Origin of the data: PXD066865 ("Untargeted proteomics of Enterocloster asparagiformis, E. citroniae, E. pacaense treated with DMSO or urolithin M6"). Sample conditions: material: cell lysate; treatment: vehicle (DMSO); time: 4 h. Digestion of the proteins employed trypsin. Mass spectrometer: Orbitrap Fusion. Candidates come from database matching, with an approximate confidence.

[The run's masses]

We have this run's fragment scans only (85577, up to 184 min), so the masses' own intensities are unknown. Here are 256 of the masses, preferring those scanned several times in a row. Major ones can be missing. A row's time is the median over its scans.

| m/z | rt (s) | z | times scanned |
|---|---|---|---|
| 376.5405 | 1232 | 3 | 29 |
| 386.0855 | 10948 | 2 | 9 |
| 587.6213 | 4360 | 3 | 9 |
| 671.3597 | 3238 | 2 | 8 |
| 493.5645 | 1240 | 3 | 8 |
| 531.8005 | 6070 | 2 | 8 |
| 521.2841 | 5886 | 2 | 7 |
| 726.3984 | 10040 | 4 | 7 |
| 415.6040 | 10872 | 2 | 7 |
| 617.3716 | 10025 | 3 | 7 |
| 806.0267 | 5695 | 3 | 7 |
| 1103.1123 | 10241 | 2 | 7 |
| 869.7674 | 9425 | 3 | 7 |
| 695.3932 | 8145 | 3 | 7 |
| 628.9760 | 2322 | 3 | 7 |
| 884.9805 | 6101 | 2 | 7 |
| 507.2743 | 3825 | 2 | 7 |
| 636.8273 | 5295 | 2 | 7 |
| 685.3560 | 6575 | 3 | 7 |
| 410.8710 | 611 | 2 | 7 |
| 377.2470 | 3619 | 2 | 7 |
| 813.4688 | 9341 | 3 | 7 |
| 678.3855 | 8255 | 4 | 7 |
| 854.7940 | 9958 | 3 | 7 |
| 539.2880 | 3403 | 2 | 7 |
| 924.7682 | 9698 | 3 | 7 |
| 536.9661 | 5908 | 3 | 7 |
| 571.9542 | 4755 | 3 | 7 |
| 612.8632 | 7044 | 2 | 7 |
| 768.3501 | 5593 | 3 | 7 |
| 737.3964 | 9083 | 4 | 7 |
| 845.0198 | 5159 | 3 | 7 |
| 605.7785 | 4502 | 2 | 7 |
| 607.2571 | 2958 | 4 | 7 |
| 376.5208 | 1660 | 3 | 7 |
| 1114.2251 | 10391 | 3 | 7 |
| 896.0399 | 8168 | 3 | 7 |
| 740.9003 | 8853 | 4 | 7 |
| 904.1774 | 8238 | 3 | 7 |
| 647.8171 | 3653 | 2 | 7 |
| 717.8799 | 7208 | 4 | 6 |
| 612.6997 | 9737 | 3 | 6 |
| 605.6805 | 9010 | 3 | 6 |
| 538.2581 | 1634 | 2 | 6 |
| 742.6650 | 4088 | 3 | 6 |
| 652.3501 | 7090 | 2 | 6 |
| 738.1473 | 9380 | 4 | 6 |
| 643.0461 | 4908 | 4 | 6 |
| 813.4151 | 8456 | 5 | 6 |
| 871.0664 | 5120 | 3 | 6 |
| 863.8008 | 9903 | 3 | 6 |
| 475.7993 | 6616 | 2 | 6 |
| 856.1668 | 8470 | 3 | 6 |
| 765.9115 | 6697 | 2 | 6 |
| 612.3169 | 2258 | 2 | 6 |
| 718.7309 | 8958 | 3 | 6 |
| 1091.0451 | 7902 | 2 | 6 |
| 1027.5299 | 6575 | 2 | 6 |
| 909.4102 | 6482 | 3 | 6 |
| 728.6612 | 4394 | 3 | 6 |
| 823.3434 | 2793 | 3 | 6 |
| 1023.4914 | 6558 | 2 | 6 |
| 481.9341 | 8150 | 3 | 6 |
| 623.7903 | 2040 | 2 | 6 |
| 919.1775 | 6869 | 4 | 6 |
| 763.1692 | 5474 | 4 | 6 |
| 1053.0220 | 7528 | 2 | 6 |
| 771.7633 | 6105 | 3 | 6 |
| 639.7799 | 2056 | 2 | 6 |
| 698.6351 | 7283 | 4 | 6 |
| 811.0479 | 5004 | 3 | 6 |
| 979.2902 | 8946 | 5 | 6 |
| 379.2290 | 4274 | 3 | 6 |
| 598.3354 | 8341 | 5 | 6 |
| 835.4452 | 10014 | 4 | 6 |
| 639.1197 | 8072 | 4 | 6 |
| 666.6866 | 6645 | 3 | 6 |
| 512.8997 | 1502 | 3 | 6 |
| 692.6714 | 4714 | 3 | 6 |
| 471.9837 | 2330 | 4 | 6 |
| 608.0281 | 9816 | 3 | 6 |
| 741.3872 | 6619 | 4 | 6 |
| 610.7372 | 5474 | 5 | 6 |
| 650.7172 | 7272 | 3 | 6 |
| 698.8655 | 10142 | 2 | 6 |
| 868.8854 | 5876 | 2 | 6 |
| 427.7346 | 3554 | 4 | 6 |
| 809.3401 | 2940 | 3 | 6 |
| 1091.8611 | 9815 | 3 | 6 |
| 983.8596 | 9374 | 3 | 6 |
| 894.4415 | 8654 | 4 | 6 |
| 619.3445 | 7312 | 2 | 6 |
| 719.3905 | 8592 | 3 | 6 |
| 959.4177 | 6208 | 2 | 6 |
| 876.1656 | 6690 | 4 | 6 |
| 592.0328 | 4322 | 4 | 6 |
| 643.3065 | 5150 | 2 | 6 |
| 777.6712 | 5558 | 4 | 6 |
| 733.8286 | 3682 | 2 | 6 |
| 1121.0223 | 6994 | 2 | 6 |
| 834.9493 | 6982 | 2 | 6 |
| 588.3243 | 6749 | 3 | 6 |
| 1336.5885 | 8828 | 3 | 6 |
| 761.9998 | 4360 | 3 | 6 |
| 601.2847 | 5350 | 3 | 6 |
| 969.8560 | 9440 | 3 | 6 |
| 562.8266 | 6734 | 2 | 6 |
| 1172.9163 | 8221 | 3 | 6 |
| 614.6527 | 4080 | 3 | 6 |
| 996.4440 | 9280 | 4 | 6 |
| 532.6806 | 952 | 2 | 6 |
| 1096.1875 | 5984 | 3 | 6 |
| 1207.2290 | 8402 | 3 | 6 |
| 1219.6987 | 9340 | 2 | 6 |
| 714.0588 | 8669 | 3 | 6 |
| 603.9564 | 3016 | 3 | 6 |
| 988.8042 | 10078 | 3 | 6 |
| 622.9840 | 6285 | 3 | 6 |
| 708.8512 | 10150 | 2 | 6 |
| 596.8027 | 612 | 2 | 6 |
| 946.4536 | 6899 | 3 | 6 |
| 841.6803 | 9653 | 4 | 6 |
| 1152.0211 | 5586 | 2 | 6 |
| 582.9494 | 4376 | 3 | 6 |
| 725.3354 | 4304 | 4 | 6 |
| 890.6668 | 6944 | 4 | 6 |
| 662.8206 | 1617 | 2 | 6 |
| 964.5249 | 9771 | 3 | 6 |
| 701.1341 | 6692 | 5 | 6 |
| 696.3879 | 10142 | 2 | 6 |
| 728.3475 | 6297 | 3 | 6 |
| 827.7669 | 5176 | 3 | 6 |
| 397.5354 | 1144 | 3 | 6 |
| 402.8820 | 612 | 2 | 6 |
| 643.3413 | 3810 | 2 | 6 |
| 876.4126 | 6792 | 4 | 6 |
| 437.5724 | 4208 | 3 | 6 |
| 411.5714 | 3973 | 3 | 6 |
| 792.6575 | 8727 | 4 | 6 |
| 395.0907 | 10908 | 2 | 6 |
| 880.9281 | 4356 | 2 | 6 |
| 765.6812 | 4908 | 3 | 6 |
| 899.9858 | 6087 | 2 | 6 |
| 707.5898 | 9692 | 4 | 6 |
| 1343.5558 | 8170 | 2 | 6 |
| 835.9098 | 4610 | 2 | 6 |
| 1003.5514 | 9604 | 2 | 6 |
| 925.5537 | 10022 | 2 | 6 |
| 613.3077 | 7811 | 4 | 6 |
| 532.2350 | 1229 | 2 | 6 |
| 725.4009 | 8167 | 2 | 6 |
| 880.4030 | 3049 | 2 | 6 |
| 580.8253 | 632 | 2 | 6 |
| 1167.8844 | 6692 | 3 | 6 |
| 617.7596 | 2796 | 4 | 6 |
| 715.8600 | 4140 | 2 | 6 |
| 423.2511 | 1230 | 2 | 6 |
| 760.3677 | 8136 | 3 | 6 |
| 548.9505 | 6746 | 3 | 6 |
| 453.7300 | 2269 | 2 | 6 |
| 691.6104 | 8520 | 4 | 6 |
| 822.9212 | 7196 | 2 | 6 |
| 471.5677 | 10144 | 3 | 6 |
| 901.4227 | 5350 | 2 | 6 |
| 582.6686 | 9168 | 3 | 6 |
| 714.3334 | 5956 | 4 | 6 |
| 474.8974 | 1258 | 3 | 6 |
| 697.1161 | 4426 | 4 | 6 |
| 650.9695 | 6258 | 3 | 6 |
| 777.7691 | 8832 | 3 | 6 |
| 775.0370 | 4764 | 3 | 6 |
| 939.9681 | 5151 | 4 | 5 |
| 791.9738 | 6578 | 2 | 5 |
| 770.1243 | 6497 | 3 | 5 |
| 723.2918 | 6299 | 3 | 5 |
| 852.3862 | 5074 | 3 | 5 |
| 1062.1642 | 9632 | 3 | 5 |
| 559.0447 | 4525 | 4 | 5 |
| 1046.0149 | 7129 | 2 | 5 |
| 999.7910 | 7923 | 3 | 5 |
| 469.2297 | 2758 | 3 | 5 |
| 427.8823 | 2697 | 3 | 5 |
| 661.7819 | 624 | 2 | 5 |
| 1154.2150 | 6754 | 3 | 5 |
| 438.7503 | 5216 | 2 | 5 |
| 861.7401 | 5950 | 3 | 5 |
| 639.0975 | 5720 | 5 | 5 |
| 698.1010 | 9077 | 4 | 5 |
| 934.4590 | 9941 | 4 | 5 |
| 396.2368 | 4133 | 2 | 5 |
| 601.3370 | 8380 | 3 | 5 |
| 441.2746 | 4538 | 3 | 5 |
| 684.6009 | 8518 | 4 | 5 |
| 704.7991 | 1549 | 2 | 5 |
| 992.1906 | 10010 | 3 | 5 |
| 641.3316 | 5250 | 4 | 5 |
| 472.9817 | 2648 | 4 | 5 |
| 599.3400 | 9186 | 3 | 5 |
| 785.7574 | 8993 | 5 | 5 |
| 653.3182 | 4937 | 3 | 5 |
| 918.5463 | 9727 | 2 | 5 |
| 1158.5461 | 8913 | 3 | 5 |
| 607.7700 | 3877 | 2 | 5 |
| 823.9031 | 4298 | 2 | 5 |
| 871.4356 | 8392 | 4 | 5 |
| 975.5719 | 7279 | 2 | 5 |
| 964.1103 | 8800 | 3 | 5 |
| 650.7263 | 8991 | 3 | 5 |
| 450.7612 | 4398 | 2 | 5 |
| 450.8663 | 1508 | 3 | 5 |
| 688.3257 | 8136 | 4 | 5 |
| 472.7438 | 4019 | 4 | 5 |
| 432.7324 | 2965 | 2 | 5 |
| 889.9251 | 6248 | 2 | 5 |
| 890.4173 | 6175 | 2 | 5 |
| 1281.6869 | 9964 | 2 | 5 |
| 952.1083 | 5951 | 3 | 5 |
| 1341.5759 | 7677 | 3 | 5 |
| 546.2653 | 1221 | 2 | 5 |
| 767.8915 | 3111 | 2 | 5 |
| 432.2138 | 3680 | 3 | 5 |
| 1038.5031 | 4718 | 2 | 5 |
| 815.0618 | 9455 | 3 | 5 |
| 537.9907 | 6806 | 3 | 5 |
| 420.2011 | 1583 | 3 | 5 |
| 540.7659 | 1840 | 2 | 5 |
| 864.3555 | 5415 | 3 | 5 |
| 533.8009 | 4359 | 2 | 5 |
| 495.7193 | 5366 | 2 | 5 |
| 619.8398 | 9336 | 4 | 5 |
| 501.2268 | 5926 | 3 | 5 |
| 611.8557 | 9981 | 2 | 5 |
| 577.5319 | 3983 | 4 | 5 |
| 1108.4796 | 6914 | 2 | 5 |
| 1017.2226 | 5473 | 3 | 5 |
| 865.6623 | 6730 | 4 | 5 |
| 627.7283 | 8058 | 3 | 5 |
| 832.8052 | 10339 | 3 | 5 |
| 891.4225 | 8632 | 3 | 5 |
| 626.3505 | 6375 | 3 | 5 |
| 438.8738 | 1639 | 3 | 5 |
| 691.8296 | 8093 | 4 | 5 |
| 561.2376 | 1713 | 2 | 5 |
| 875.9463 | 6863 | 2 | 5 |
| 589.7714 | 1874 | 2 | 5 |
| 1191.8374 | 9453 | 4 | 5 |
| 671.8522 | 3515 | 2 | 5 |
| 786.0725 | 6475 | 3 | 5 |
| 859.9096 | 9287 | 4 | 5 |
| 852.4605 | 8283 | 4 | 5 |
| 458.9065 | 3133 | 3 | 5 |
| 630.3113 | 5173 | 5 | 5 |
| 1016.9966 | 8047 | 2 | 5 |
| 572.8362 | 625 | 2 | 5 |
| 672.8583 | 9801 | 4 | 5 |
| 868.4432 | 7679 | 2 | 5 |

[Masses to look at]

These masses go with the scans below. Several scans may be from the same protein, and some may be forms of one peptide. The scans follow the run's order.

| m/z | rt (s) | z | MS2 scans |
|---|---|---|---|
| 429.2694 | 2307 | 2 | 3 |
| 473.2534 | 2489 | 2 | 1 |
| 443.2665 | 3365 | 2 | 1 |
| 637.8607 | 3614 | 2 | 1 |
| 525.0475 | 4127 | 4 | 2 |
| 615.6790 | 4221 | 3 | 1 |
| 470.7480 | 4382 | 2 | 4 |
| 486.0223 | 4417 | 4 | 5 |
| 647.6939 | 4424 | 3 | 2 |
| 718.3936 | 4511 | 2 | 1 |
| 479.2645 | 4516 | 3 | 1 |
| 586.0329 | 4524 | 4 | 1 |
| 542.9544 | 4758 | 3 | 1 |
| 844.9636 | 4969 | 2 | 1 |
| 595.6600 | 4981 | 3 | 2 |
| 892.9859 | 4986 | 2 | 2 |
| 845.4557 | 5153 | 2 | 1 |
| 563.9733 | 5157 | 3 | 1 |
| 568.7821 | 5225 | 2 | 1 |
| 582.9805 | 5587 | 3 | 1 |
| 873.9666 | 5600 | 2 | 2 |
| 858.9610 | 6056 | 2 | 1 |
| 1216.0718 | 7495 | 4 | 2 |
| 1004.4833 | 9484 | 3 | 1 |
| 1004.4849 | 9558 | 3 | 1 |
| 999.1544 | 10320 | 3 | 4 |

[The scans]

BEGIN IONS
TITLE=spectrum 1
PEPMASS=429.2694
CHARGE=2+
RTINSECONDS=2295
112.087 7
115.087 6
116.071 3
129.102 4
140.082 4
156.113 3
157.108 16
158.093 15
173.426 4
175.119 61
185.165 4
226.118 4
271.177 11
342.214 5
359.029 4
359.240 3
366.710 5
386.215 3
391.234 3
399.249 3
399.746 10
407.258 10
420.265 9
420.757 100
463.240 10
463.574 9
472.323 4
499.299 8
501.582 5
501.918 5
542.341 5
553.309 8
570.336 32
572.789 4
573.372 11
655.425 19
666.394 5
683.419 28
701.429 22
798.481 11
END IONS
Best hit: RQTLALR
Chance of being right: 0.99
Protein: Small ribosomal subunit protein uS7 (rpsG, A0A3E2VSB5, Enterocloster citroniae)
Ions assigned: 175.12 is y1, 359.24 is y3, 472.32 is y4, 573.37 is y5, 701.43 is y6, 386.22 is b3, 499.30 is b4, 570.34 is b5, 683.42 is b6, 342.21 is b6^2, 157.11 is y1-H2O, 158.09 is y1-NH3, 271.18 is y2-NH3, 553.31 is b5-NH3, 666.39 is b6-NH3, 542.34 is a5, 655.43 is a6, 420.27 is precursor-H2O^2, 420.76 is precursor-NH3^2, 112.09 is imm. R-NH3

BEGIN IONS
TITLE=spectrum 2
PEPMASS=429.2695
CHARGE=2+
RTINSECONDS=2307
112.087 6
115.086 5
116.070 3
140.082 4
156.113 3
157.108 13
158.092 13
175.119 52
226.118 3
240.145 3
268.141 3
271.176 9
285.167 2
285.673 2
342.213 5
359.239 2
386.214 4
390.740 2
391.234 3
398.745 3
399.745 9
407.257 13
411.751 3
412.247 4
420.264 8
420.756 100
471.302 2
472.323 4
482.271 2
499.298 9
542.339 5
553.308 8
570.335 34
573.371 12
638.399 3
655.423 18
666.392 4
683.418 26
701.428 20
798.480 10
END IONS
Same precursor as scan 1 and at about the same time. The peaks in common include that scan's b5, b6, b6^2, y1, y3, y4, y5 and y6.
Best hit: RQTLALR
Chance of being right: 0.99
Protein: Small ribosomal subunit protein uS7 (rpsG, A0A3E2VSB5, Enterocloster citroniae)
Ions assigned: 175.12 is y1, 359.24 is y3, 472.32 is y4, 573.37 is y5, 701.43 is y6, 285.17 is b2, 386.21 is b3, 499.30 is b4, 570.34 is b5, 285.67 is b5^2, 683.42 is b6, 342.21 is b6^2, 157.11 is y1-H2O, 158.09 is y1-NH3, 271.18 is y2-NH3, 268.14 is b2-NH3, 482.27 is b4-NH3, 553.31 is b5-NH3, 666.39 is b6-NH3, 471.30 is a4, 542.34 is a5, 655.42 is a6, 420.26 is precursor-H2O^2, 420.76 is precursor-NH3^2, 112.09 is imm. R-NH3

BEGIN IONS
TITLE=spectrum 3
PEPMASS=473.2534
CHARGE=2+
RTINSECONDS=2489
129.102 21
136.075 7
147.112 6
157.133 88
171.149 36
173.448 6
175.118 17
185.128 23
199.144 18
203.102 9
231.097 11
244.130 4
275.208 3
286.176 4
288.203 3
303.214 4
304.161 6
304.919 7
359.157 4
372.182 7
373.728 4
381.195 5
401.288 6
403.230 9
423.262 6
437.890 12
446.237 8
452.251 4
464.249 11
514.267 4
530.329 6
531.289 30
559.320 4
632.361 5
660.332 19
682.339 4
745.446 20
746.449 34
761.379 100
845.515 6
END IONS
Best hit: AITEQVER
Chance of being right: 0.99
Protein: Metallo-beta-lactamase domain protein (CLOSTASPAR_05686, C0D8T7, [Clostridium] asparagiforme)
Ions assigned: 175.12 is y1, 304.16 is y2, 403.23 is y3, 531.29 is y4, 660.33 is y5, 761.38 is y6, 381.20 is y6^2, 185.13 is b2, 286.18 is b3, 514.27 is y4-NH3, 157.13 is a2, 464.25 is precursor-H2O^2, 203.10 is internal-TE-CO, 231.10 is internal-TE, 359.16 is internal-TEQ

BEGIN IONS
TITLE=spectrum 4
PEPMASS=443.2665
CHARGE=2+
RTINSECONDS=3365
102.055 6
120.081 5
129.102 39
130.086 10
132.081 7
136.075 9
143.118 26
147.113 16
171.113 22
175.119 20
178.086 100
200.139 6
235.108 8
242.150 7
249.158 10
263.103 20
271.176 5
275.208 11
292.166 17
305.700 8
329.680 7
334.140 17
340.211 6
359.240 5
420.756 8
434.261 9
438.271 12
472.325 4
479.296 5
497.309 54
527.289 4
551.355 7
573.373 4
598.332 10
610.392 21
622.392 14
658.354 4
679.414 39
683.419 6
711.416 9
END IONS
Best hit: (+27.99)-RQTLALR
Chance of being right: 0.30
Not ruled out: another sequence or form, 0.70
Protein: Small ribosomal subunit protein uS7 (rpsG, A0A3E2VSB5, Enterocloster citroniae), if the peptide is right
Ions assigned: 175.12 is y1, 359.24 is y3, 472.33 is y4, 573.37 is y5, 527.29 is b4, 598.33 is b5, 711.42 is b6, 271.18 is y2-NH3, 683.42 is y6-H2O, 434.26 is precursor-H2O^2

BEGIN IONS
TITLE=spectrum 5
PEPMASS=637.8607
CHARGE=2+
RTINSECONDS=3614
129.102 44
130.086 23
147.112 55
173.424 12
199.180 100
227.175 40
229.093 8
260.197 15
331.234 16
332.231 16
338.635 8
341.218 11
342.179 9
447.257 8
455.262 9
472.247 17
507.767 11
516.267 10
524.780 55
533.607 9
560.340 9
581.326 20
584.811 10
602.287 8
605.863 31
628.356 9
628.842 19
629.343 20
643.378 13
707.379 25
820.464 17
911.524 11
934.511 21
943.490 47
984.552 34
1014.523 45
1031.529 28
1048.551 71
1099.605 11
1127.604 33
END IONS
Best hit: LINNIM(+15.99)LDGKK
Chance of being right: 0.99
Protein: Small ribosomal subunit protein uS7 (rpsG, A0A3E2VSB5, Enterocloster citroniae)
Ions assigned: 147.11 is y1, 332.23 is y3, 447.26 is y4, 560.34 is y5, 707.38 is y6, 820.46 is y7, 934.51 is y8, 1048.55 is y9, 524.78 is y9^2, 581.33 is y10^2, 227.18 is b2, 341.22 is b3, 455.26 is b4, 943.49 is b8, 129.10 is y1-H2O, 130.09 is y1-NH3, 643.38 is y6-CH4SO, 984.55 is y9-CH4SO, 1031.53 is y9-NH3, 516.27 is y9-NH3^2, 199.18 is a2, 605.86 is precursor-CH4SO^2, 629.34 is precursor-NH3^2, 229.09 is internal-NN, 342.18 is internal-INN

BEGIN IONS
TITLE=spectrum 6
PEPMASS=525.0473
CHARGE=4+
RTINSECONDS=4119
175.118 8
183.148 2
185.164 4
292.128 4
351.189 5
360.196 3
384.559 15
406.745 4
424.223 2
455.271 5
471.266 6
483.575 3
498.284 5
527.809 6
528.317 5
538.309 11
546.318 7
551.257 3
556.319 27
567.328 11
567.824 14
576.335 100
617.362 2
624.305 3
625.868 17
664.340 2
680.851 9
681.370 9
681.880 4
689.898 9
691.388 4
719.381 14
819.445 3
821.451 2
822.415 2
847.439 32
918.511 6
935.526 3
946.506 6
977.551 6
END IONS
Best hit: RIGGATYQVPIEVRPERR
Chance of being right: 0.99
Protein: Small ribosomal subunit protein uS7 (rpsG, A0A3E2VSB5, Enterocloster citroniae)
Ions assigned: 175.12 is y1, 406.75 is y6^2, 471.27 is y7^2, 527.81 is y8^2, 576.34 is y9^2, 384.56 is y9^3, 625.87 is y10^2, 689.90 is y11^2, 455.27 is b5, 556.32 is b6, 719.38 is b7, 360.20 is b7^2, 847.44 is b8, 424.22 is b8^2, 946.51 is b9, 567.33 is y9-H2O^2, 567.82 is y9-NH3^2, 538.31 is b6-H2O, 351.19 is b7-H2O^2, 691.39 is a7, 819.45 is a8, 918.51 is a9, 292.13 is internal-YQ

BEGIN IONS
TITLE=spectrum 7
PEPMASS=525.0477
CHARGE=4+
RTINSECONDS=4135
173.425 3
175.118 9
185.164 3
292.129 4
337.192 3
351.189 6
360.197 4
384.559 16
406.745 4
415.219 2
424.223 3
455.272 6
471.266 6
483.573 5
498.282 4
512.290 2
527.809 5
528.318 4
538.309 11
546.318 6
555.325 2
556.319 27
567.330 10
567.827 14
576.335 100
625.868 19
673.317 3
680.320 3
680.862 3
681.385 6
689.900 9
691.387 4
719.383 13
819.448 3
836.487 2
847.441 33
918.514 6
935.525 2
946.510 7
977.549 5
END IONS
Same precursor as scan 6 and at about the same time. Recurring here: scan 6's y1, y6^2, y7^2, y8^2, y9^2, y9^3, y10^2 and y11^2.
Best hit: RIGGATYQVPIEVRPERR
Chance of being right: 0.99
Protein: Small ribosomal subunit protein uS7 (rpsG, A0A3E2VSB5, Enterocloster citroniae)
Ions assigned: 175.12 is y1, 406.75 is y6^2, 471.27 is y7^2, 527.81 is y8^2, 576.34 is y9^2, 384.56 is y9^3, 625.87 is y10^2, 689.90 is y11^2, 455.27 is b5, 556.32 is b6, 719.38 is b7, 360.20 is b7^2, 847.44 is b8, 424.22 is b8^2, 946.51 is b9, 567.33 is y9-H2O^2, 567.83 is y9-NH3^2, 681.39 is y11-NH3^2, 538.31 is b6-H2O, 351.19 is b7-H2O^2, 415.22 is b8-H2O^2, 691.39 is a7, 819.45 is a8, 918.51 is a9, 292.13 is internal-YQ

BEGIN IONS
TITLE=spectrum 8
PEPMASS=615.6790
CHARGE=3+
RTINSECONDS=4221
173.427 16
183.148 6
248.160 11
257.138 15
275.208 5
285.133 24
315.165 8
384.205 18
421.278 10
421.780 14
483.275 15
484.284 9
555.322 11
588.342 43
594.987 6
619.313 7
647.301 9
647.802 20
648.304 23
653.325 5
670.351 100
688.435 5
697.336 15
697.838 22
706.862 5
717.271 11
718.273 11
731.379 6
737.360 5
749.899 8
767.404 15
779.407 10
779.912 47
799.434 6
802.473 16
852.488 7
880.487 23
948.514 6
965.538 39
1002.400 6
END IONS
Best hit: RDVLADPIYNNKVVTK
Chance of being right: 0.99
Protein: Small ribosomal subunit protein uS7 (rpsG, A0A3E2VSB5, Enterocloster citroniae)
Ions assigned: 248.16 is y2, 688.44 is y6, 802.47 is y7, 965.54 is y8, 483.28 is y8^2, 588.34 is y10^2, 484.28 is b4, 555.32 is b5, 670.35 is b6, 767.40 is b7, 384.21 is b7^2, 880.49 is b8, 749.90 is b13^2, 799.43 is b14^2, 948.51 is y8-NH3, 653.33 is b6-NH3, 852.49 is a8

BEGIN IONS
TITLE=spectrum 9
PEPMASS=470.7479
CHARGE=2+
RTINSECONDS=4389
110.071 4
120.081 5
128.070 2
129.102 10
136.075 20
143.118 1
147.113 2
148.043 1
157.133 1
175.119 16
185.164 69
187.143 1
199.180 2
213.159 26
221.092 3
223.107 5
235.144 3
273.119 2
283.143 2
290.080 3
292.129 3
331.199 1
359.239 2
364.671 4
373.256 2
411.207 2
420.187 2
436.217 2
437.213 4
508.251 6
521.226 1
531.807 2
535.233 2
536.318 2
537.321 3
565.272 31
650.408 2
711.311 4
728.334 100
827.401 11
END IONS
Best hit: IVYGAFDR
Chance of being right: 0.99
Protein: Small ribosomal subunit protein uS7 (rpsG, A0A3E2VSB5, Enterocloster citroniae)
Ions assigned: 175.12 is y1, 437.21 is y3, 508.25 is y4, 565.27 is y5, 283.14 is y5^2, 728.33 is y6, 364.67 is y6^2, 827.40 is y7, 213.16 is b2, 273.12 is y2-NH3, 420.19 is y3-NH3, 711.31 is y6-NH3, 185.16 is a2, 221.09 is internal-YG, 292.13 is internal-YGA, 120.08 is imm. F, 136.08 is imm. Y

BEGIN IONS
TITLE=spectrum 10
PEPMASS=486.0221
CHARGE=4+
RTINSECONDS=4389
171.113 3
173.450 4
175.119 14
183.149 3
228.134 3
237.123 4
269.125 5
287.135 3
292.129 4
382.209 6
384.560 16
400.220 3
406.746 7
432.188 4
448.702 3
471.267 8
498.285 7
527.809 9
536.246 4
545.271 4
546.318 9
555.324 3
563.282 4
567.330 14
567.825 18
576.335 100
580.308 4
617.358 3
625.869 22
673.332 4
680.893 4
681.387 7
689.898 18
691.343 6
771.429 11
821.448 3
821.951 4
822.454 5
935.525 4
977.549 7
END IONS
Relative to scan 6, the neutral mass is about 156.10 Da lighter. Recurring here: scan 6's y1, y6^2, y7^2, y8^2, y9^2, y9^3, y10^2 and y11^2. Moved by the same mass: scan 6's b6 to 400.22 (b5 here), b7 to 563.28 (b6 here), b8 to 691.34 (b7 here).
Best hit: IGGATYQVPIEVRPERR
Chance of being right: 0.99
Protein: Small ribosomal subunit protein uS7 (rpsG, A0A3E2VSB5, Enterocloster citroniae)
Ions assigned: 175.12 is y1, 406.75 is y6^2, 471.27 is y7^2, 527.81 is y8^2, 576.34 is y9^2, 384.56 is y9^3, 625.87 is y10^2, 689.90 is y11^2, 771.43 is y12^2, 821.95 is y13^2, 171.11 is b2, 228.13 is b3, 400.22 is b5, 563.28 is b6, 691.34 is b7, 567.33 is y9-H2O^2, 567.83 is y9-NH3^2, 617.36 is y10-NH3^2, 680.89 is y11-H2O^2, 681.39 is y11-NH3^2, 382.21 is b5-H2O, 545.27 is b6-H2O, 673.33 is b7-H2O, 287.14 is internal-GGAT, 292.13 is internal-YQ, 822.45 is y13^2 M+1

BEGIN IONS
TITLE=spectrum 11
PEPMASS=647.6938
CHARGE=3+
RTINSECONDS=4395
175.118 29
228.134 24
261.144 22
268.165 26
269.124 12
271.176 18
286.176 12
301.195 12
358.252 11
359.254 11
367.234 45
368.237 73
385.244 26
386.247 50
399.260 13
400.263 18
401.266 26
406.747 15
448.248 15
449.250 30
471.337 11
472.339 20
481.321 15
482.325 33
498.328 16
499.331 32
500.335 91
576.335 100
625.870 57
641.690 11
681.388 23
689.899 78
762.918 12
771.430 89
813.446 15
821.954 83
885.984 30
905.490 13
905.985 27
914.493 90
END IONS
The same neutral mass as scan 10, in a different charge state and at about the same time. Shared peaks include that scan's b3, y1, y6^2, y9^2, y10^2, y11^2, y12^2 and y13^2.
Best hit: IGGATYQVPIEVRPERR
Chance of being right: 0.99
Protein: Small ribosomal subunit protein uS7 (rpsG, A0A3E2VSB5, Enterocloster citroniae)
Ions assigned: 175.12 is y1, 406.75 is y6^2, 576.34 is y9^2, 625.87 is y10^2, 689.90 is y11^2, 771.43 is y12^2, 821.95 is y13^2, 885.98 is y15^2, 914.49 is y16^2, 228.13 is b3, 681.39 is y11-NH3^2, 762.92 is y12-NH3^2, 813.45 is y13-NH3^2, 905.49 is y16-H2O^2, 905.99 is y16-NH3^2, 641.69 is precursor-H2O^3

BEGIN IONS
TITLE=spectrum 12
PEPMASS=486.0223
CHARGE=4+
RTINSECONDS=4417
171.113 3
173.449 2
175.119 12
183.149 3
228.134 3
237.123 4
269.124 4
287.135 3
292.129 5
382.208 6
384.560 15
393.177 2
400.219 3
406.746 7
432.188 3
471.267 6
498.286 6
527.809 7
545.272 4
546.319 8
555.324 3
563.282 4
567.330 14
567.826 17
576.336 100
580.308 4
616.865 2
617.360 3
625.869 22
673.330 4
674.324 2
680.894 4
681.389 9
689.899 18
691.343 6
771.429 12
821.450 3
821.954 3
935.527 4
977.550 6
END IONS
Same neutral mass as scan 11, in a different charge state and at about the same time. The peaks in common include scan 11's b3, y1, y6^2, y9^2, y10^2, y11^2, y12^2 and y13^2.
Best hit: IGGATYQVPIEVRPERR
Chance of being right: 0.99
Protein: Small ribosomal subunit protein uS7 (rpsG, A0A3E2VSB5, Enterocloster citroniae)
Ions assigned: 175.12 is y1, 406.75 is y6^2, 471.27 is y7^2, 527.81 is y8^2, 576.34 is y9^2, 384.56 is y9^3, 625.87 is y10^2, 689.90 is y11^2, 771.43 is y12^2, 821.95 is y13^2, 171.11 is b2, 228.13 is b3, 400.22 is b5, 563.28 is b6, 691.34 is b7, 567.33 is y9-H2O^2, 567.83 is y9-NH3^2, 616.87 is y10-H2O^2, 617.36 is y10-NH3^2, 680.89 is y11-H2O^2, 681.39 is y11-NH3^2, 382.21 is b5-H2O, 545.27 is b6-H2O, 673.33 is b7-H2O, 287.14 is internal-GGAT, 292.13 is internal-YQ, 393.18 is internal-TYQ

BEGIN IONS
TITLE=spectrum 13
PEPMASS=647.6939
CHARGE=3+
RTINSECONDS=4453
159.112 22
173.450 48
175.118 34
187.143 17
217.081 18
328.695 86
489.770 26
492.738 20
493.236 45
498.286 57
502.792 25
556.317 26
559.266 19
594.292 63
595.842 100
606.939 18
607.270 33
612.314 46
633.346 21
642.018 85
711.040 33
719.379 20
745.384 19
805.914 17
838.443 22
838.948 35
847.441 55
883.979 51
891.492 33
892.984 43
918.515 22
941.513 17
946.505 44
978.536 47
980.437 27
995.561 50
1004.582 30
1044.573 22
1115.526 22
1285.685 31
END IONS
Against scan 6, this peptide measures about 156.10 Da lighter. Shared peaks include scan 6's b6, b7, b8, b9 and y1. Moved by the same mass, divided by the ion's charge: scan 6's y6^2 to 328.70 (y5^2 here), y9^2 to 498.29 (y8^2 here).
Best hit: RIGGATYQVPIEVRPER
Chance of being right: 0.90
Protein: Small ribosomal subunit protein uS7 (rpsG, A0A3E2VSB5, Enterocloster citroniae)
Ions assigned: 175.12 is y1, 328.70 is y5^2, 995.56 is y8, 498.29 is y8^2, 892.98 is y16^2, 556.32 is b6, 719.38 is b7, 847.44 is b8, 946.51 is b9, 1285.69 is b12, 883.98 is b16^2, 978.54 is y8-NH3, 489.77 is y8-NH3^2, 918.52 is a9, 642.02 is precursor-NH3^3

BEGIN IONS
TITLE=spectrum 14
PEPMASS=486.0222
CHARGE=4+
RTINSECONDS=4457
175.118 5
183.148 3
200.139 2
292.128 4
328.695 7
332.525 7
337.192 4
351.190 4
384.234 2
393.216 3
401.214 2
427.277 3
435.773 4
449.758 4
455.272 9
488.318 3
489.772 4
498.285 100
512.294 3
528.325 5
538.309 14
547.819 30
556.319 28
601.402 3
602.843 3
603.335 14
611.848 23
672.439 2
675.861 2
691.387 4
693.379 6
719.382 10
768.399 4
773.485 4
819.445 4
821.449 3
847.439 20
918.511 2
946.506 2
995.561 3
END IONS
The same neutral mass as scan 13, in a different charge state and at about the same time. Recurring here: that scan's b6, b7, b8, b9, y1, y5^2, y8 and y8^2.
Best hit: RIGGATYQVPIEVRPER
Chance of being right: 0.99
Protein: Small ribosomal subunit protein uS7 (rpsG, A0A3E2VSB5, Enterocloster citroniae)
Ions assigned: 175.12 is y1, 401.21 is y3, 328.70 is y5^2, 393.22 is y6^2, 449.76 is y7^2, 995.56 is y8, 498.29 is y8^2, 332.53 is y8^3, 547.82 is y9^2, 611.85 is y10^2, 693.38 is y11^2, 384.23 is b4, 455.27 is b5, 556.32 is b6, 719.38 is b7, 847.44 is b8, 946.51 is b9, 768.40 is y6-NH3, 489.77 is y8-NH3^2, 602.84 is y10-H2O^2, 603.34 is y10-NH3^2, 538.31 is b6-H2O, 351.19 is b7-H2O^2, 427.28 is a5, 528.33 is a6, 691.39 is a7, 819.45 is a8, 918.51 is a9, 292.13 is internal-YQ
Apparently also in the isolation window: TPTALVLTR/2 at m/z 486.30, with 488.32 is y4, 601.40 is y5, 672.44 is y6, 773.49 is y7

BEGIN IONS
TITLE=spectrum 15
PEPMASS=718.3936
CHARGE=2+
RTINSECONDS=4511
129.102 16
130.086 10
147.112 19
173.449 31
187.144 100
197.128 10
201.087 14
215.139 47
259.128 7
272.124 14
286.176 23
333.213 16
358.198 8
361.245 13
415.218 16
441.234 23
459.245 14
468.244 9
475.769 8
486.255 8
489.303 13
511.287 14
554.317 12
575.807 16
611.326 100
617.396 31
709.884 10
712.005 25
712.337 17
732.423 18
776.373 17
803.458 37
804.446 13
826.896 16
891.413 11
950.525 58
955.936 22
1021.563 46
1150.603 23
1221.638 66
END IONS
Best hit: TIAEAFADKGVSVK
Chance of being right: 0.99
Protein: Metallo-beta-lactamase domain protein (CLOSTASPAR_05686, C0D8T7, [Clostridium] asparagiforme)
Ions assigned: 147.11 is y1, 333.21 is y3, 489.30 is y5, 617.40 is y6, 732.42 is y7, 803.46 is y8, 950.53 is y9, 475.77 is y9^2, 1021.56 is y10, 511.29 is y10^2, 1150.60 is y11, 575.81 is y11^2, 1221.64 is y12, 611.33 is y12^2, 215.14 is b2, 286.18 is b3, 415.22 is b4, 486.26 is b5, 129.10 is y1-H2O, 130.09 is y1-NH3, 358.20 is y7-NH3^2, 197.13 is b2-H2O, 468.24 is b5-H2O, 187.14 is a2, 709.88 is precursor-NH3^2, 201.09 is internal-AE, 272.12 is internal-AEA

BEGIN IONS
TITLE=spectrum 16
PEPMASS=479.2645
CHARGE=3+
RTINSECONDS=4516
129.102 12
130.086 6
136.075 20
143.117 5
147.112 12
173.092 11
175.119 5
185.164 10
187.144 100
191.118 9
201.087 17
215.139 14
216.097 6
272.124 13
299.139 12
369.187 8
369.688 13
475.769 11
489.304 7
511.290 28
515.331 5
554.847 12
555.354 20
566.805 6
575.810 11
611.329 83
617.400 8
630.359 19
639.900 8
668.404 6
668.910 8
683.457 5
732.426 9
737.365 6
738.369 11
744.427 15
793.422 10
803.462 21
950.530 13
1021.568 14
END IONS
Same neutral mass as scan 15, at another charge and at about the same time. Shared peaks include that scan's y7, y8, y9, y9^2, y10, y10^2, y11^2 and y12^2.
Best hit: TIAEAFADKGVSVK
Chance of being right: 0.99
Protein: Metallo-beta-lactamase domain protein (CLOSTASPAR_05686, C0D8T7, [Clostridium] asparagiforme)
Ions assigned: 147.11 is y1, 489.30 is y5, 617.40 is y6, 732.43 is y7, 803.46 is y8, 950.53 is y9, 475.77 is y9^2, 1021.57 is y10, 511.29 is y10^2, 575.81 is y11^2, 611.33 is y12^2, 215.14 is b2, 129.10 is y1-H2O, 130.09 is y1-NH3, 566.81 is y11-H2O^2, 187.14 is a2, 173.09 is internal-AE-CO, 201.09 is internal-AE, 272.12 is internal-AEA

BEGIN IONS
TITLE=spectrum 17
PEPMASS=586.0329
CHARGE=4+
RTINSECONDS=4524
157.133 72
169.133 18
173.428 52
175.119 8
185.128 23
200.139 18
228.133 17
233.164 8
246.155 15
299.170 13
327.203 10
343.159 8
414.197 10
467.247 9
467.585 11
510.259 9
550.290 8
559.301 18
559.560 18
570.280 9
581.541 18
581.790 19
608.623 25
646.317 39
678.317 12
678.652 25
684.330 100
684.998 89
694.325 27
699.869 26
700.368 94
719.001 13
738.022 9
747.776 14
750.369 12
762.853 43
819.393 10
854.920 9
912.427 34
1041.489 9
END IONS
Best hit: unassigned

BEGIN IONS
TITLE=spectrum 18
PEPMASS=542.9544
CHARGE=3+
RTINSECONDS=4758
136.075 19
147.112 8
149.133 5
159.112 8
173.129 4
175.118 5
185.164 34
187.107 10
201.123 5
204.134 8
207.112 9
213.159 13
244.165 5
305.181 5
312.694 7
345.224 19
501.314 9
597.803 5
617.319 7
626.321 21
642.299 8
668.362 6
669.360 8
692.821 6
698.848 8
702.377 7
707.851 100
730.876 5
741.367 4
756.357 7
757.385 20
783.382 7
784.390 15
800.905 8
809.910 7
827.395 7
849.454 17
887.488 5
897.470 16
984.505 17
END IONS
Relative to scan 9, this peptide measures about 686.36 Da heavier. The peaks in common include scan 9's b2. Moved by the same mass, divided by the ion's charge: that scan's y5^2 to 626.32 (y12^2 here), y6^2 to 707.85 (y13^2 here).
Best hit: IVYGAFDRVAETTGK
Chance of being right: 0.99
Protein: Small ribosomal subunit protein uS7 (rpsG, A0A3E2VSB5, Enterocloster citroniae)
Ions assigned: 147.11 is y1, 204.13 is y2, 305.18 is y3, 597.80 is y11^2, 626.32 is y12^2, 707.85 is y13^2, 757.39 is y14^2, 213.16 is b2, 187.11 is y2-NH3, 617.32 is y12-H2O^2, 698.85 is y13-H2O^2, 185.16 is a2, 136.08 is imm. Y

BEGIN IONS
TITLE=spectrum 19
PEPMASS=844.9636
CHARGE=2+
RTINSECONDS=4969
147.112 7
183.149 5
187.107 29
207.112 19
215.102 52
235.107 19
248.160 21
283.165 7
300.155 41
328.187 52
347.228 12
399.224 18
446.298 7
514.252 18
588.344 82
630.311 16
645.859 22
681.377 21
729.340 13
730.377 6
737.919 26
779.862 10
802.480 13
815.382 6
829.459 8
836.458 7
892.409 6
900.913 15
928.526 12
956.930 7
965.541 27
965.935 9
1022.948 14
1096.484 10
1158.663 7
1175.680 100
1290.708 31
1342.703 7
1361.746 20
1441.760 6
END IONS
Compared with scan 8, this peptide measures about 156.10 Da lighter. Recurring here: scan 8's y2, y7, y8 and y10^2. Moved by the same mass: scan 8's b4 to 328.19 (b3 here), b5 to 399.22 (b4 here), b6 to 514.25 (b5 here).
Best hit: DVLADPIYNNKVVTK
Chance of being right: 0.99
Protein: Small ribosomal subunit protein uS7 (rpsG, A0A3E2VSB5, Enterocloster citroniae)
Ions assigned: 147.11 is y1, 248.16 is y2, 347.23 is y3, 446.30 is y4, 802.48 is y7, 965.54 is y8, 1175.68 is y10, 588.34 is y10^2, 1290.71 is y11, 645.86 is y11^2, 1361.75 is y12, 681.38 is y12^2, 737.92 is y13^2, 215.10 is b2, 328.19 is b3, 399.22 is b4, 514.25 is b5, 1342.70 is b12, 1441.76 is b13, 1158.66 is y10-NH3, 187.11 is a2, 836.46 is precursor-NH3^2, 300.16 is internal-LAD

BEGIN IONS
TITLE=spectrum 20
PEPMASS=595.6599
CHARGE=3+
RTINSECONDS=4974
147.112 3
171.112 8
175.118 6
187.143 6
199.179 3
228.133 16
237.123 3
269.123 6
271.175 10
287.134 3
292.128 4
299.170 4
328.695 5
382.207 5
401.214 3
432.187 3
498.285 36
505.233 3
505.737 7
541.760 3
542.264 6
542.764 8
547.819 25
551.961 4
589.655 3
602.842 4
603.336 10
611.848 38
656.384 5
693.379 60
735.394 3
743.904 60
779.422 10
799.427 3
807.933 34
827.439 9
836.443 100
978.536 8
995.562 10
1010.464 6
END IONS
Compared with scan 10, the neutral mass is about 156.10 Da lighter. The peaks in common include that scan's b2, b3 and y1. Shifted by that mass, divided by the ion's charge: scan 10's y6^2 to 328.70 (y5^2 here), y9^2 to 498.29 (y8^2 here), y10^2 to 547.82 (y9^2 here), y11^2 to 611.85 (y10^2 here), y12^2 to 693.38 (y11^2 here).
Best hit: IGGATYQVPIEVRPER
Chance of being right: 0.99
Protein: Small ribosomal subunit protein uS7 (rpsG, A0A3E2VSB5, Enterocloster citroniae)
Ions assigned: 175.12 is y1, 401.21 is y3, 656.38 is y5, 328.70 is y5^2, 995.56 is y8, 498.29 is y8^2, 547.82 is y9^2, 611.85 is y10^2, 693.38 is y11^2, 743.90 is y12^2, 779.42 is y13^2, 807.93 is y14^2, 836.44 is y15^2, 171.11 is b2, 228.13 is b3, 299.17 is b4, 287.13 is y2-NH3, 978.54 is y8-NH3, 602.84 is y10-H2O^2, 603.34 is y10-NH3^2, 735.39 is y12-NH3^2, 827.44 is y15-H2O^2, 382.21 is b5-H2O, 271.18 is a4, 589.66 is precursor-H2O^3, 292.13 is internal-YQ

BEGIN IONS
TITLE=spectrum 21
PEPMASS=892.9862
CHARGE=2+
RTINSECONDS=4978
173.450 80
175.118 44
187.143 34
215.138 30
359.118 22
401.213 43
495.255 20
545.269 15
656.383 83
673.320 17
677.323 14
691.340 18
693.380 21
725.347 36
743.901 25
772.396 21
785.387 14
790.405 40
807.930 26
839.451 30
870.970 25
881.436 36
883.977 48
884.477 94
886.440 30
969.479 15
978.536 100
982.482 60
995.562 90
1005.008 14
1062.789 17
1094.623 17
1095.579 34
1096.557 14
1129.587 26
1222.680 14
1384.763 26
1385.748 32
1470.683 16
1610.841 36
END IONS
Same neutral mass as scan 20, at another charge and at about the same time. The peaks in common include that scan's y1, y3, y5, y8, y11^2, y12^2 and y14^2.
Best hit: IGGATYQVPIEVRPER
Chance of being right: 0.99
Protein: Small ribosomal subunit protein uS7 (rpsG, A0A3E2VSB5, Enterocloster citroniae)
Ions assigned: 175.12 is y1, 401.21 is y3, 656.38 is y5, 995.56 is y8, 1094.62 is y9, 1222.68 is y10, 1385.75 is y11, 693.38 is y11^2, 743.90 is y12^2, 807.93 is y14^2, 691.34 is b7, 790.41 is b8, 1129.59 is b11, 1384.76 is b13, 1610.84 is b15, 978.54 is y8-NH3, 545.27 is b6-H2O, 673.32 is b7-H2O, 772.40 is b8-H2O, 883.98 is precursor-H2O^2, 884.48 is precursor-NH3^2
Apparently also in the isolation window: TLVNNM(+15.99)ITGVTEGYQK/2 at m/z 892.45, with 215.14 is b2, 495.26 is y4, 725.35 is y6, 881.44 is y8, 982.48 is y9, 1470.68 is y13

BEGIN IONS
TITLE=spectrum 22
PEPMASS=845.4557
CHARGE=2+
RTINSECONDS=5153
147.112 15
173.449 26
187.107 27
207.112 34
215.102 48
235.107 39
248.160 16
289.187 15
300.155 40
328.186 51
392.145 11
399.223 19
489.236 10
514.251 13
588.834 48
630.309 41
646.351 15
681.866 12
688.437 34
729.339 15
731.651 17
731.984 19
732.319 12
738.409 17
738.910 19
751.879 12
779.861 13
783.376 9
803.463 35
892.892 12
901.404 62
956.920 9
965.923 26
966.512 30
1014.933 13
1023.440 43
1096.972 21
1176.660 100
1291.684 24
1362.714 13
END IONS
Against scan 19, this peptide measures about 0.98 Da heavier. The peaks in common include that scan's b2, b3, b4, b5, y1 and y2. Shifted by that mass, divided by the ion's charge: scan 19's y7 to 803.46, y10 to 1176.66, y10^2 to 588.83, y11 to 1291.68, y11^2 to 646.35.
Best hit: DVLADPIYN(+0.98)NKVVTK
Chance of being right: 0.95
Protein: Small ribosomal subunit protein uS7 (rpsG, A0A3E2VSB5, Enterocloster citroniae)
Ions assigned: 147.11 is y1, 248.16 is y2, 688.44 is y6, 803.46 is y7, 1176.66 is y10, 588.83 is y10^2, 1291.68 is y11, 646.35 is y11^2, 1362.71 is y12, 681.87 is y12^2, 738.41 is y13^2, 215.10 is b2, 328.19 is b3, 399.22 is b4, 514.25 is b5, 187.11 is a2, 300.16 is internal-LAD, 489.24 is internal-DPIY, 738.91 is y13^2 M+1

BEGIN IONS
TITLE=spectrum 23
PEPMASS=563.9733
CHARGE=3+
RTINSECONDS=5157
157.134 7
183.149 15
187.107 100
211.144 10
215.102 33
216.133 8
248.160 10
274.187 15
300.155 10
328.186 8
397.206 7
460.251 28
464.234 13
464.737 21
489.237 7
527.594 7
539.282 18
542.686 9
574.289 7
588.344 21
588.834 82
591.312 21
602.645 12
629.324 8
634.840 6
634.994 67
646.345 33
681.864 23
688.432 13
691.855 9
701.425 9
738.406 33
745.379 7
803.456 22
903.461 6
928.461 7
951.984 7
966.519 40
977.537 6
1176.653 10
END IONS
The same neutral mass as scan 22, in a different charge state and at about the same time. The peaks in common include that scan's y2, y6, y7, y10, y10^2, y11^2, y12^2 and y13^2.
Best hit: DVLADPIYN(+0.98)NKVVTK
Chance of being right: 0.95
Protein: Small ribosomal subunit protein uS7 (rpsG, A0A3E2VSB5, Enterocloster citroniae)
Ions assigned: 248.16 is y2, 688.43 is y6, 803.46 is y7, 966.52 is y8, 1176.65 is y10, 588.83 is y10^2, 646.35 is y11^2, 681.86 is y12^2, 738.41 is y13^2, 215.10 is b2, 328.19 is b3, 187.11 is a2, 183.15 is internal-PI-CO, 211.14 is internal-PI, 300.16 is internal-LAD, 397.21 is internal-LADP

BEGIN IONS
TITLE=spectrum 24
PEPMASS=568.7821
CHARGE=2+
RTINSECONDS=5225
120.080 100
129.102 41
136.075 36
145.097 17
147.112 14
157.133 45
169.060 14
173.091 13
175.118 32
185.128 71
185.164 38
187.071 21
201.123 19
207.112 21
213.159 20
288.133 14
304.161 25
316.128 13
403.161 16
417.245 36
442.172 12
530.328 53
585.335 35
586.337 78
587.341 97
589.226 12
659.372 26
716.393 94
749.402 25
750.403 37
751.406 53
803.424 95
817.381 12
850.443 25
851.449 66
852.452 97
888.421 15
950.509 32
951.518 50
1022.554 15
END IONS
Best hit: EGFSGELLER
Chance of being right: 0.99
Protein: Metallo-beta-lactamase domain protein (CLOSTASPAR_05686, C0D8T7, [Clostridium] asparagiforme)
Ions assigned: 175.12 is y1, 304.16 is y2, 417.25 is y3, 530.33 is y4, 659.37 is y5, 716.39 is y6, 803.42 is y7, 187.07 is b2, 169.06 is b2-H2O, 316.13 is b3-H2O, 403.16 is b4-H2O, 589.23 is b6-H2O, 120.08 is imm. F

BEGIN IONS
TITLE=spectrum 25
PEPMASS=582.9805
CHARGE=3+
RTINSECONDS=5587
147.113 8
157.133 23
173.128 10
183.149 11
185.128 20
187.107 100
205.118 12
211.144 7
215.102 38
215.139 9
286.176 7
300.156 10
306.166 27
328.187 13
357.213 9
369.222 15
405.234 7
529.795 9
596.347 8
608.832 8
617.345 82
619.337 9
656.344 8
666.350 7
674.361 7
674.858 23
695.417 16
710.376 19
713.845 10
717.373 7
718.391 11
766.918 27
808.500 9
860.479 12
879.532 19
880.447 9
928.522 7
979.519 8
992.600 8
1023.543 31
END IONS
Best hit: unknown

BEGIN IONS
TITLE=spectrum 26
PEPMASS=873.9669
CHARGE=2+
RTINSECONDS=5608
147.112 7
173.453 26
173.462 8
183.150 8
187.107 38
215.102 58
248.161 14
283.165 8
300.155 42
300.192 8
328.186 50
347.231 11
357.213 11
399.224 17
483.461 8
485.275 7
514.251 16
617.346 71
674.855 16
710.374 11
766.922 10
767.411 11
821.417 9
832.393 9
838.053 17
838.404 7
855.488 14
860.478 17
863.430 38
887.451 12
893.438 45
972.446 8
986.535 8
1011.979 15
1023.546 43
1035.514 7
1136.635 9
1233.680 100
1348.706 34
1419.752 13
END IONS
Relative to scan 19, this peptide measures about 58.01 Da heavier. Shared peaks include scan 19's b2, b3, b4, b5, y1, y2 and y3. Moved by the same mass, divided by the ion's charge: that scan's y7 to 860.48, y8 to 1023.55, y10 to 1233.68, y10^2 to 617.35, y11 to 1348.71.
Best hit: DVLADPIYNNK(+58.01)VVTK
Chance of being right: 0.70
Not ruled out: another sequence or form, 0.30
Protein: Small ribosomal subunit protein uS7 (rpsG, A0A3E2VSB5, Enterocloster citroniae), if the peptide is right
Ions assigned: 147.11 is y1, 248.16 is y2, 347.23 is y3, 860.48 is y7, 1023.55 is y8, 1136.64 is y9, 1233.68 is y10, 617.35 is y10^2, 1348.71 is y11, 674.86 is y11^2, 1419.75 is y12, 710.37 is y12^2, 766.92 is y13^2, 215.10 is b2, 328.19 is b3, 399.22 is b4, 514.25 is b5, 887.45 is b8, 187.11 is a2, 300.19 is a3, 300.16 is internal-LAD

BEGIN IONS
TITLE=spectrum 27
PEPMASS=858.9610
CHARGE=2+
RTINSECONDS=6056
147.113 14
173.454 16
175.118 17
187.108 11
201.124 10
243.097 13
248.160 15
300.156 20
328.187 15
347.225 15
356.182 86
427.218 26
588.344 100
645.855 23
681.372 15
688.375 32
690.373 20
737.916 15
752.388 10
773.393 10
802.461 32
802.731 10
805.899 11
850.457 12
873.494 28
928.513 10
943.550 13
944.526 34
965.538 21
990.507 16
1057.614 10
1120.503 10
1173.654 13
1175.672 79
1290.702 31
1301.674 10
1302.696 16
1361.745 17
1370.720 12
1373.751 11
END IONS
Against scan 19, this peptide measures about 27.99 Da heavier. Shared peaks include scan 19's y8, y10, y10^2, y11, y11^2, y12, y12^2 and y13^2. Moved by the same mass: that scan's b2 to 243.10, b3 to 356.18, b4 to 427.22.
Best hit: (+27.99)-DVLADPIYNNKVVTK
Chance of being right: 0.90
Protein: Small ribosomal subunit protein uS7 (rpsG, A0A3E2VSB5, Enterocloster citroniae)
Ions assigned: 147.11 is y1, 248.16 is y2, 347.23 is y3, 965.54 is y8, 1175.67 is y10, 588.34 is y10^2, 1290.70 is y11, 645.86 is y11^2, 1361.75 is y12, 681.37 is y12^2, 737.92 is y13^2, 243.10 is b2, 356.18 is b3, 427.22 is b4, 752.39 is b7, 328.19 is a3, 850.46 is precursor-NH3^2, 201.12 is internal-VT, 300.16 is internal-LAD

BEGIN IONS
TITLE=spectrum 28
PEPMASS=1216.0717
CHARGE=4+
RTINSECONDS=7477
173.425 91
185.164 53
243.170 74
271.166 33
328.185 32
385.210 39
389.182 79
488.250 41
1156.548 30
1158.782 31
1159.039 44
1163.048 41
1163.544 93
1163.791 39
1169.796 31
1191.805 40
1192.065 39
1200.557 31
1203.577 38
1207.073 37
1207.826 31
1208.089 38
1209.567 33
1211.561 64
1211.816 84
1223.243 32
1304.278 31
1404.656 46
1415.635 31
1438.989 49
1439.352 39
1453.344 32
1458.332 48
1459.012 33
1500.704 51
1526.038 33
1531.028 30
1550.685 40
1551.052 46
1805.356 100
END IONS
Best hit: unassigned

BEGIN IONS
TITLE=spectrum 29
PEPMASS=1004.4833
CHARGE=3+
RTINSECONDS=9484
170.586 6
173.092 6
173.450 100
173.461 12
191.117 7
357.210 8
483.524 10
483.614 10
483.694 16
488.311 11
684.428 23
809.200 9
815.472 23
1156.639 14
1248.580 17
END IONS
Best hit: VAETTGKDAM(+15.99)EVFEEAMNNIMPVLEVK
Chance of being right: 0.60
Not ruled out: another sequence or form, 0.40
Protein: Small ribosomal subunit protein uS7 (rpsG, A0A3E2VSB5, Enterocloster citroniae), if the peptide is right
Ions assigned: 488.31 is y4, 684.43 is y6, 815.47 is y7, 1156.64 is y10, 1248.58 is b12, 357.21 is y3-H2O

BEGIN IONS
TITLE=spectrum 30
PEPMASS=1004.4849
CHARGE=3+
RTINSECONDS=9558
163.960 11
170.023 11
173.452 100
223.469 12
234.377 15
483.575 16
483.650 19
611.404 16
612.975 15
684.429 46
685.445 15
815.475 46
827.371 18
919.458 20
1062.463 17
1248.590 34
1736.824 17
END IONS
Best hit: VAETTGKDAM(+15.99)EVFEEAMNNIMPVLEVK
Chance of being right: 0.60
Not ruled out: another sequence or form, 0.40
Protein: Small ribosomal subunit protein uS7 (rpsG, A0A3E2VSB5, Enterocloster citroniae), if the peptide is right
Ions assigned: 684.43 is y6, 815.48 is y7, 1248.59 is b12, 827.37 is b15^2

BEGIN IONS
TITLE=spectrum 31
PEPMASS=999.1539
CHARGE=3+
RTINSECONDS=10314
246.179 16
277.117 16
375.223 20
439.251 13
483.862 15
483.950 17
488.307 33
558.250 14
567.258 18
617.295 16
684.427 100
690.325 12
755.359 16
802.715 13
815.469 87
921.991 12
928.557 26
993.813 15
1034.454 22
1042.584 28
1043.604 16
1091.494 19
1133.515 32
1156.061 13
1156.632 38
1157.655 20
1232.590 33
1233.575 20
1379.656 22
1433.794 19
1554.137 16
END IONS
Best hit: VAETTGKDAMEVFEEAMNNIMPVLEVK
Chance of being right: 0.90
Protein: Small ribosomal subunit protein uS7 (rpsG, A0A3E2VSB5, Enterocloster citroniae)
Ions assigned: 246.18 is y2, 375.22 is y3, 488.31 is y4, 684.43 is y6, 815.47 is y7, 928.56 is y8, 1042.58 is y9, 1156.63 is y10, 1133.52 is b11, 567.26 is b11^2, 1232.59 is b12, 1379.66 is b13, 690.33 is b13^2, 1034.45 is b19^2, 558.25 is b11-H2O^2, 277.12 is internal-FE, 439.25 is internal-PVLE

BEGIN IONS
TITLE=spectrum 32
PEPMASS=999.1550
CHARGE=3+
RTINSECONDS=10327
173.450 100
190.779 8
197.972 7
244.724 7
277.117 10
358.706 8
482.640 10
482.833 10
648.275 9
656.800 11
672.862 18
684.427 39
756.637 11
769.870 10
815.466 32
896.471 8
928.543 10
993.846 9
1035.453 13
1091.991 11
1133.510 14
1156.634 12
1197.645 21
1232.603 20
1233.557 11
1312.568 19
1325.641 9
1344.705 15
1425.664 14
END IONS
The same precursor as scan 31 and at about the same time. Recurring here: that scan's b11, y6, y7, y8 and y10.
Best hit: VAETTGKDAMEVFEEAMNNIMPVLEVK
Chance of being right: 0.60
Not ruled out: another sequence or form, 0.40
Protein: Small ribosomal subunit protein uS7 (rpsG, A0A3E2VSB5, Enterocloster citroniae), if the peptide is right
Ions assigned: 684.43 is y6, 815.47 is y7, 928.54 is y8, 1156.63 is y10, 1133.51 is b11

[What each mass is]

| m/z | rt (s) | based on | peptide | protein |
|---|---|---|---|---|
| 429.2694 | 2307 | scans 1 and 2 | RQTLALR | rpsG |
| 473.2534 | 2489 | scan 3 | AITEQVER | Metallo-beta-lactamase domain protein (C0D8T7) |
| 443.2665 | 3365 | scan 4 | (+27.99)-RQTLALR (only a guess) | rpsG, if the peptide is right |
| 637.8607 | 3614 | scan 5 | LINNIM(+15.99)LDGKK | rpsG |
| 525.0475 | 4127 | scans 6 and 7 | RIGGATYQVPIEVRPERR | rpsG |
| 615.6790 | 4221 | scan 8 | RDVLADPIYNNKVVTK | rpsG |
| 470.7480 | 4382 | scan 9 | IVYGAFDR | rpsG |
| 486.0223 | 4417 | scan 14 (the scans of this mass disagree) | RIGGATYQVPIEVRPER | rpsG |
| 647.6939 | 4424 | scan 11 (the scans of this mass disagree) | IGGATYQVPIEVRPERR | rpsG |
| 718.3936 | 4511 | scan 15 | TIAEAFADKGVSVK | Metallo-beta-lactamase domain protein (C0D8T7) |
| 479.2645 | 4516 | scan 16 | TIAEAFADKGVSVK | Metallo-beta-lactamase domain protein (C0D8T7) |
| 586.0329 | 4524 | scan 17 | not assigned | - |
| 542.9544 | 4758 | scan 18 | IVYGAFDRVAETTGK | rpsG |
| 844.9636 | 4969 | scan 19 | DVLADPIYNNKVVTK | rpsG |
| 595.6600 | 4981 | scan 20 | IGGATYQVPIEVRPER | rpsG |
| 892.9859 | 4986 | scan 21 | IGGATYQVPIEVRPER | rpsG |
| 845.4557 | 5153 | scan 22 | DVLADPIYN(+0.98)NKVVTK | rpsG |
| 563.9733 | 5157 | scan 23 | DVLADPIYN(+0.98)NKVVTK | rpsG |
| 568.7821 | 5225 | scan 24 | EGFSGELLER | Metallo-beta-lactamase domain protein (C0D8T7) |
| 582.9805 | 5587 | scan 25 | not assigned | - |
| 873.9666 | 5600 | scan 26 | DVLADPIYNNK(+58.01)VVTK (uncertain) | rpsG, if the peptide is right |
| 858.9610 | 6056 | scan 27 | (+27.99)-DVLADPIYNNKVVTK | rpsG |
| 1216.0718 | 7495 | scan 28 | not assigned | - |
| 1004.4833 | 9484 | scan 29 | VAETTGKDAM(+15.99)EVFEEAMNNIMPVLEVK (uncertain) | rpsG, if the peptide is right |
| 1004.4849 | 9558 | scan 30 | VAETTGKDAM(+15.99)EVFEEAMNNIMPVLEVK (uncertain) | rpsG, if the peptide is right |
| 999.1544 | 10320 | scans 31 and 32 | VAETTGKDAMEVFEEAMNNIMPVLEVK | rpsG |

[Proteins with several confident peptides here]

- Scans 1, 2, 5, 6, 7, 8, 9, 10, 11, 12, 13, 14, 18, 19, 20, 21, 22, 23, 27 and 31: 11 peptides of Small ribosomal subunit protein uS7 (rpsG, A0A3E2VSB5, Enterocloster citroniae). These scans cover residues 10-36, 42-76 and 79-102 of its 156 residues. Scans 4, 26, 29, 30 and 32 may belong here too.
- Scans 3, 15, 16 and 24: 3 peptides of Metallo-beta-lactamase domain protein (CLOSTASPAR_05686, C0D8T7, [Clostridium] asparagiforme). These scans cover residues 52-61, 266-279 and 378-385 of its 388 residues.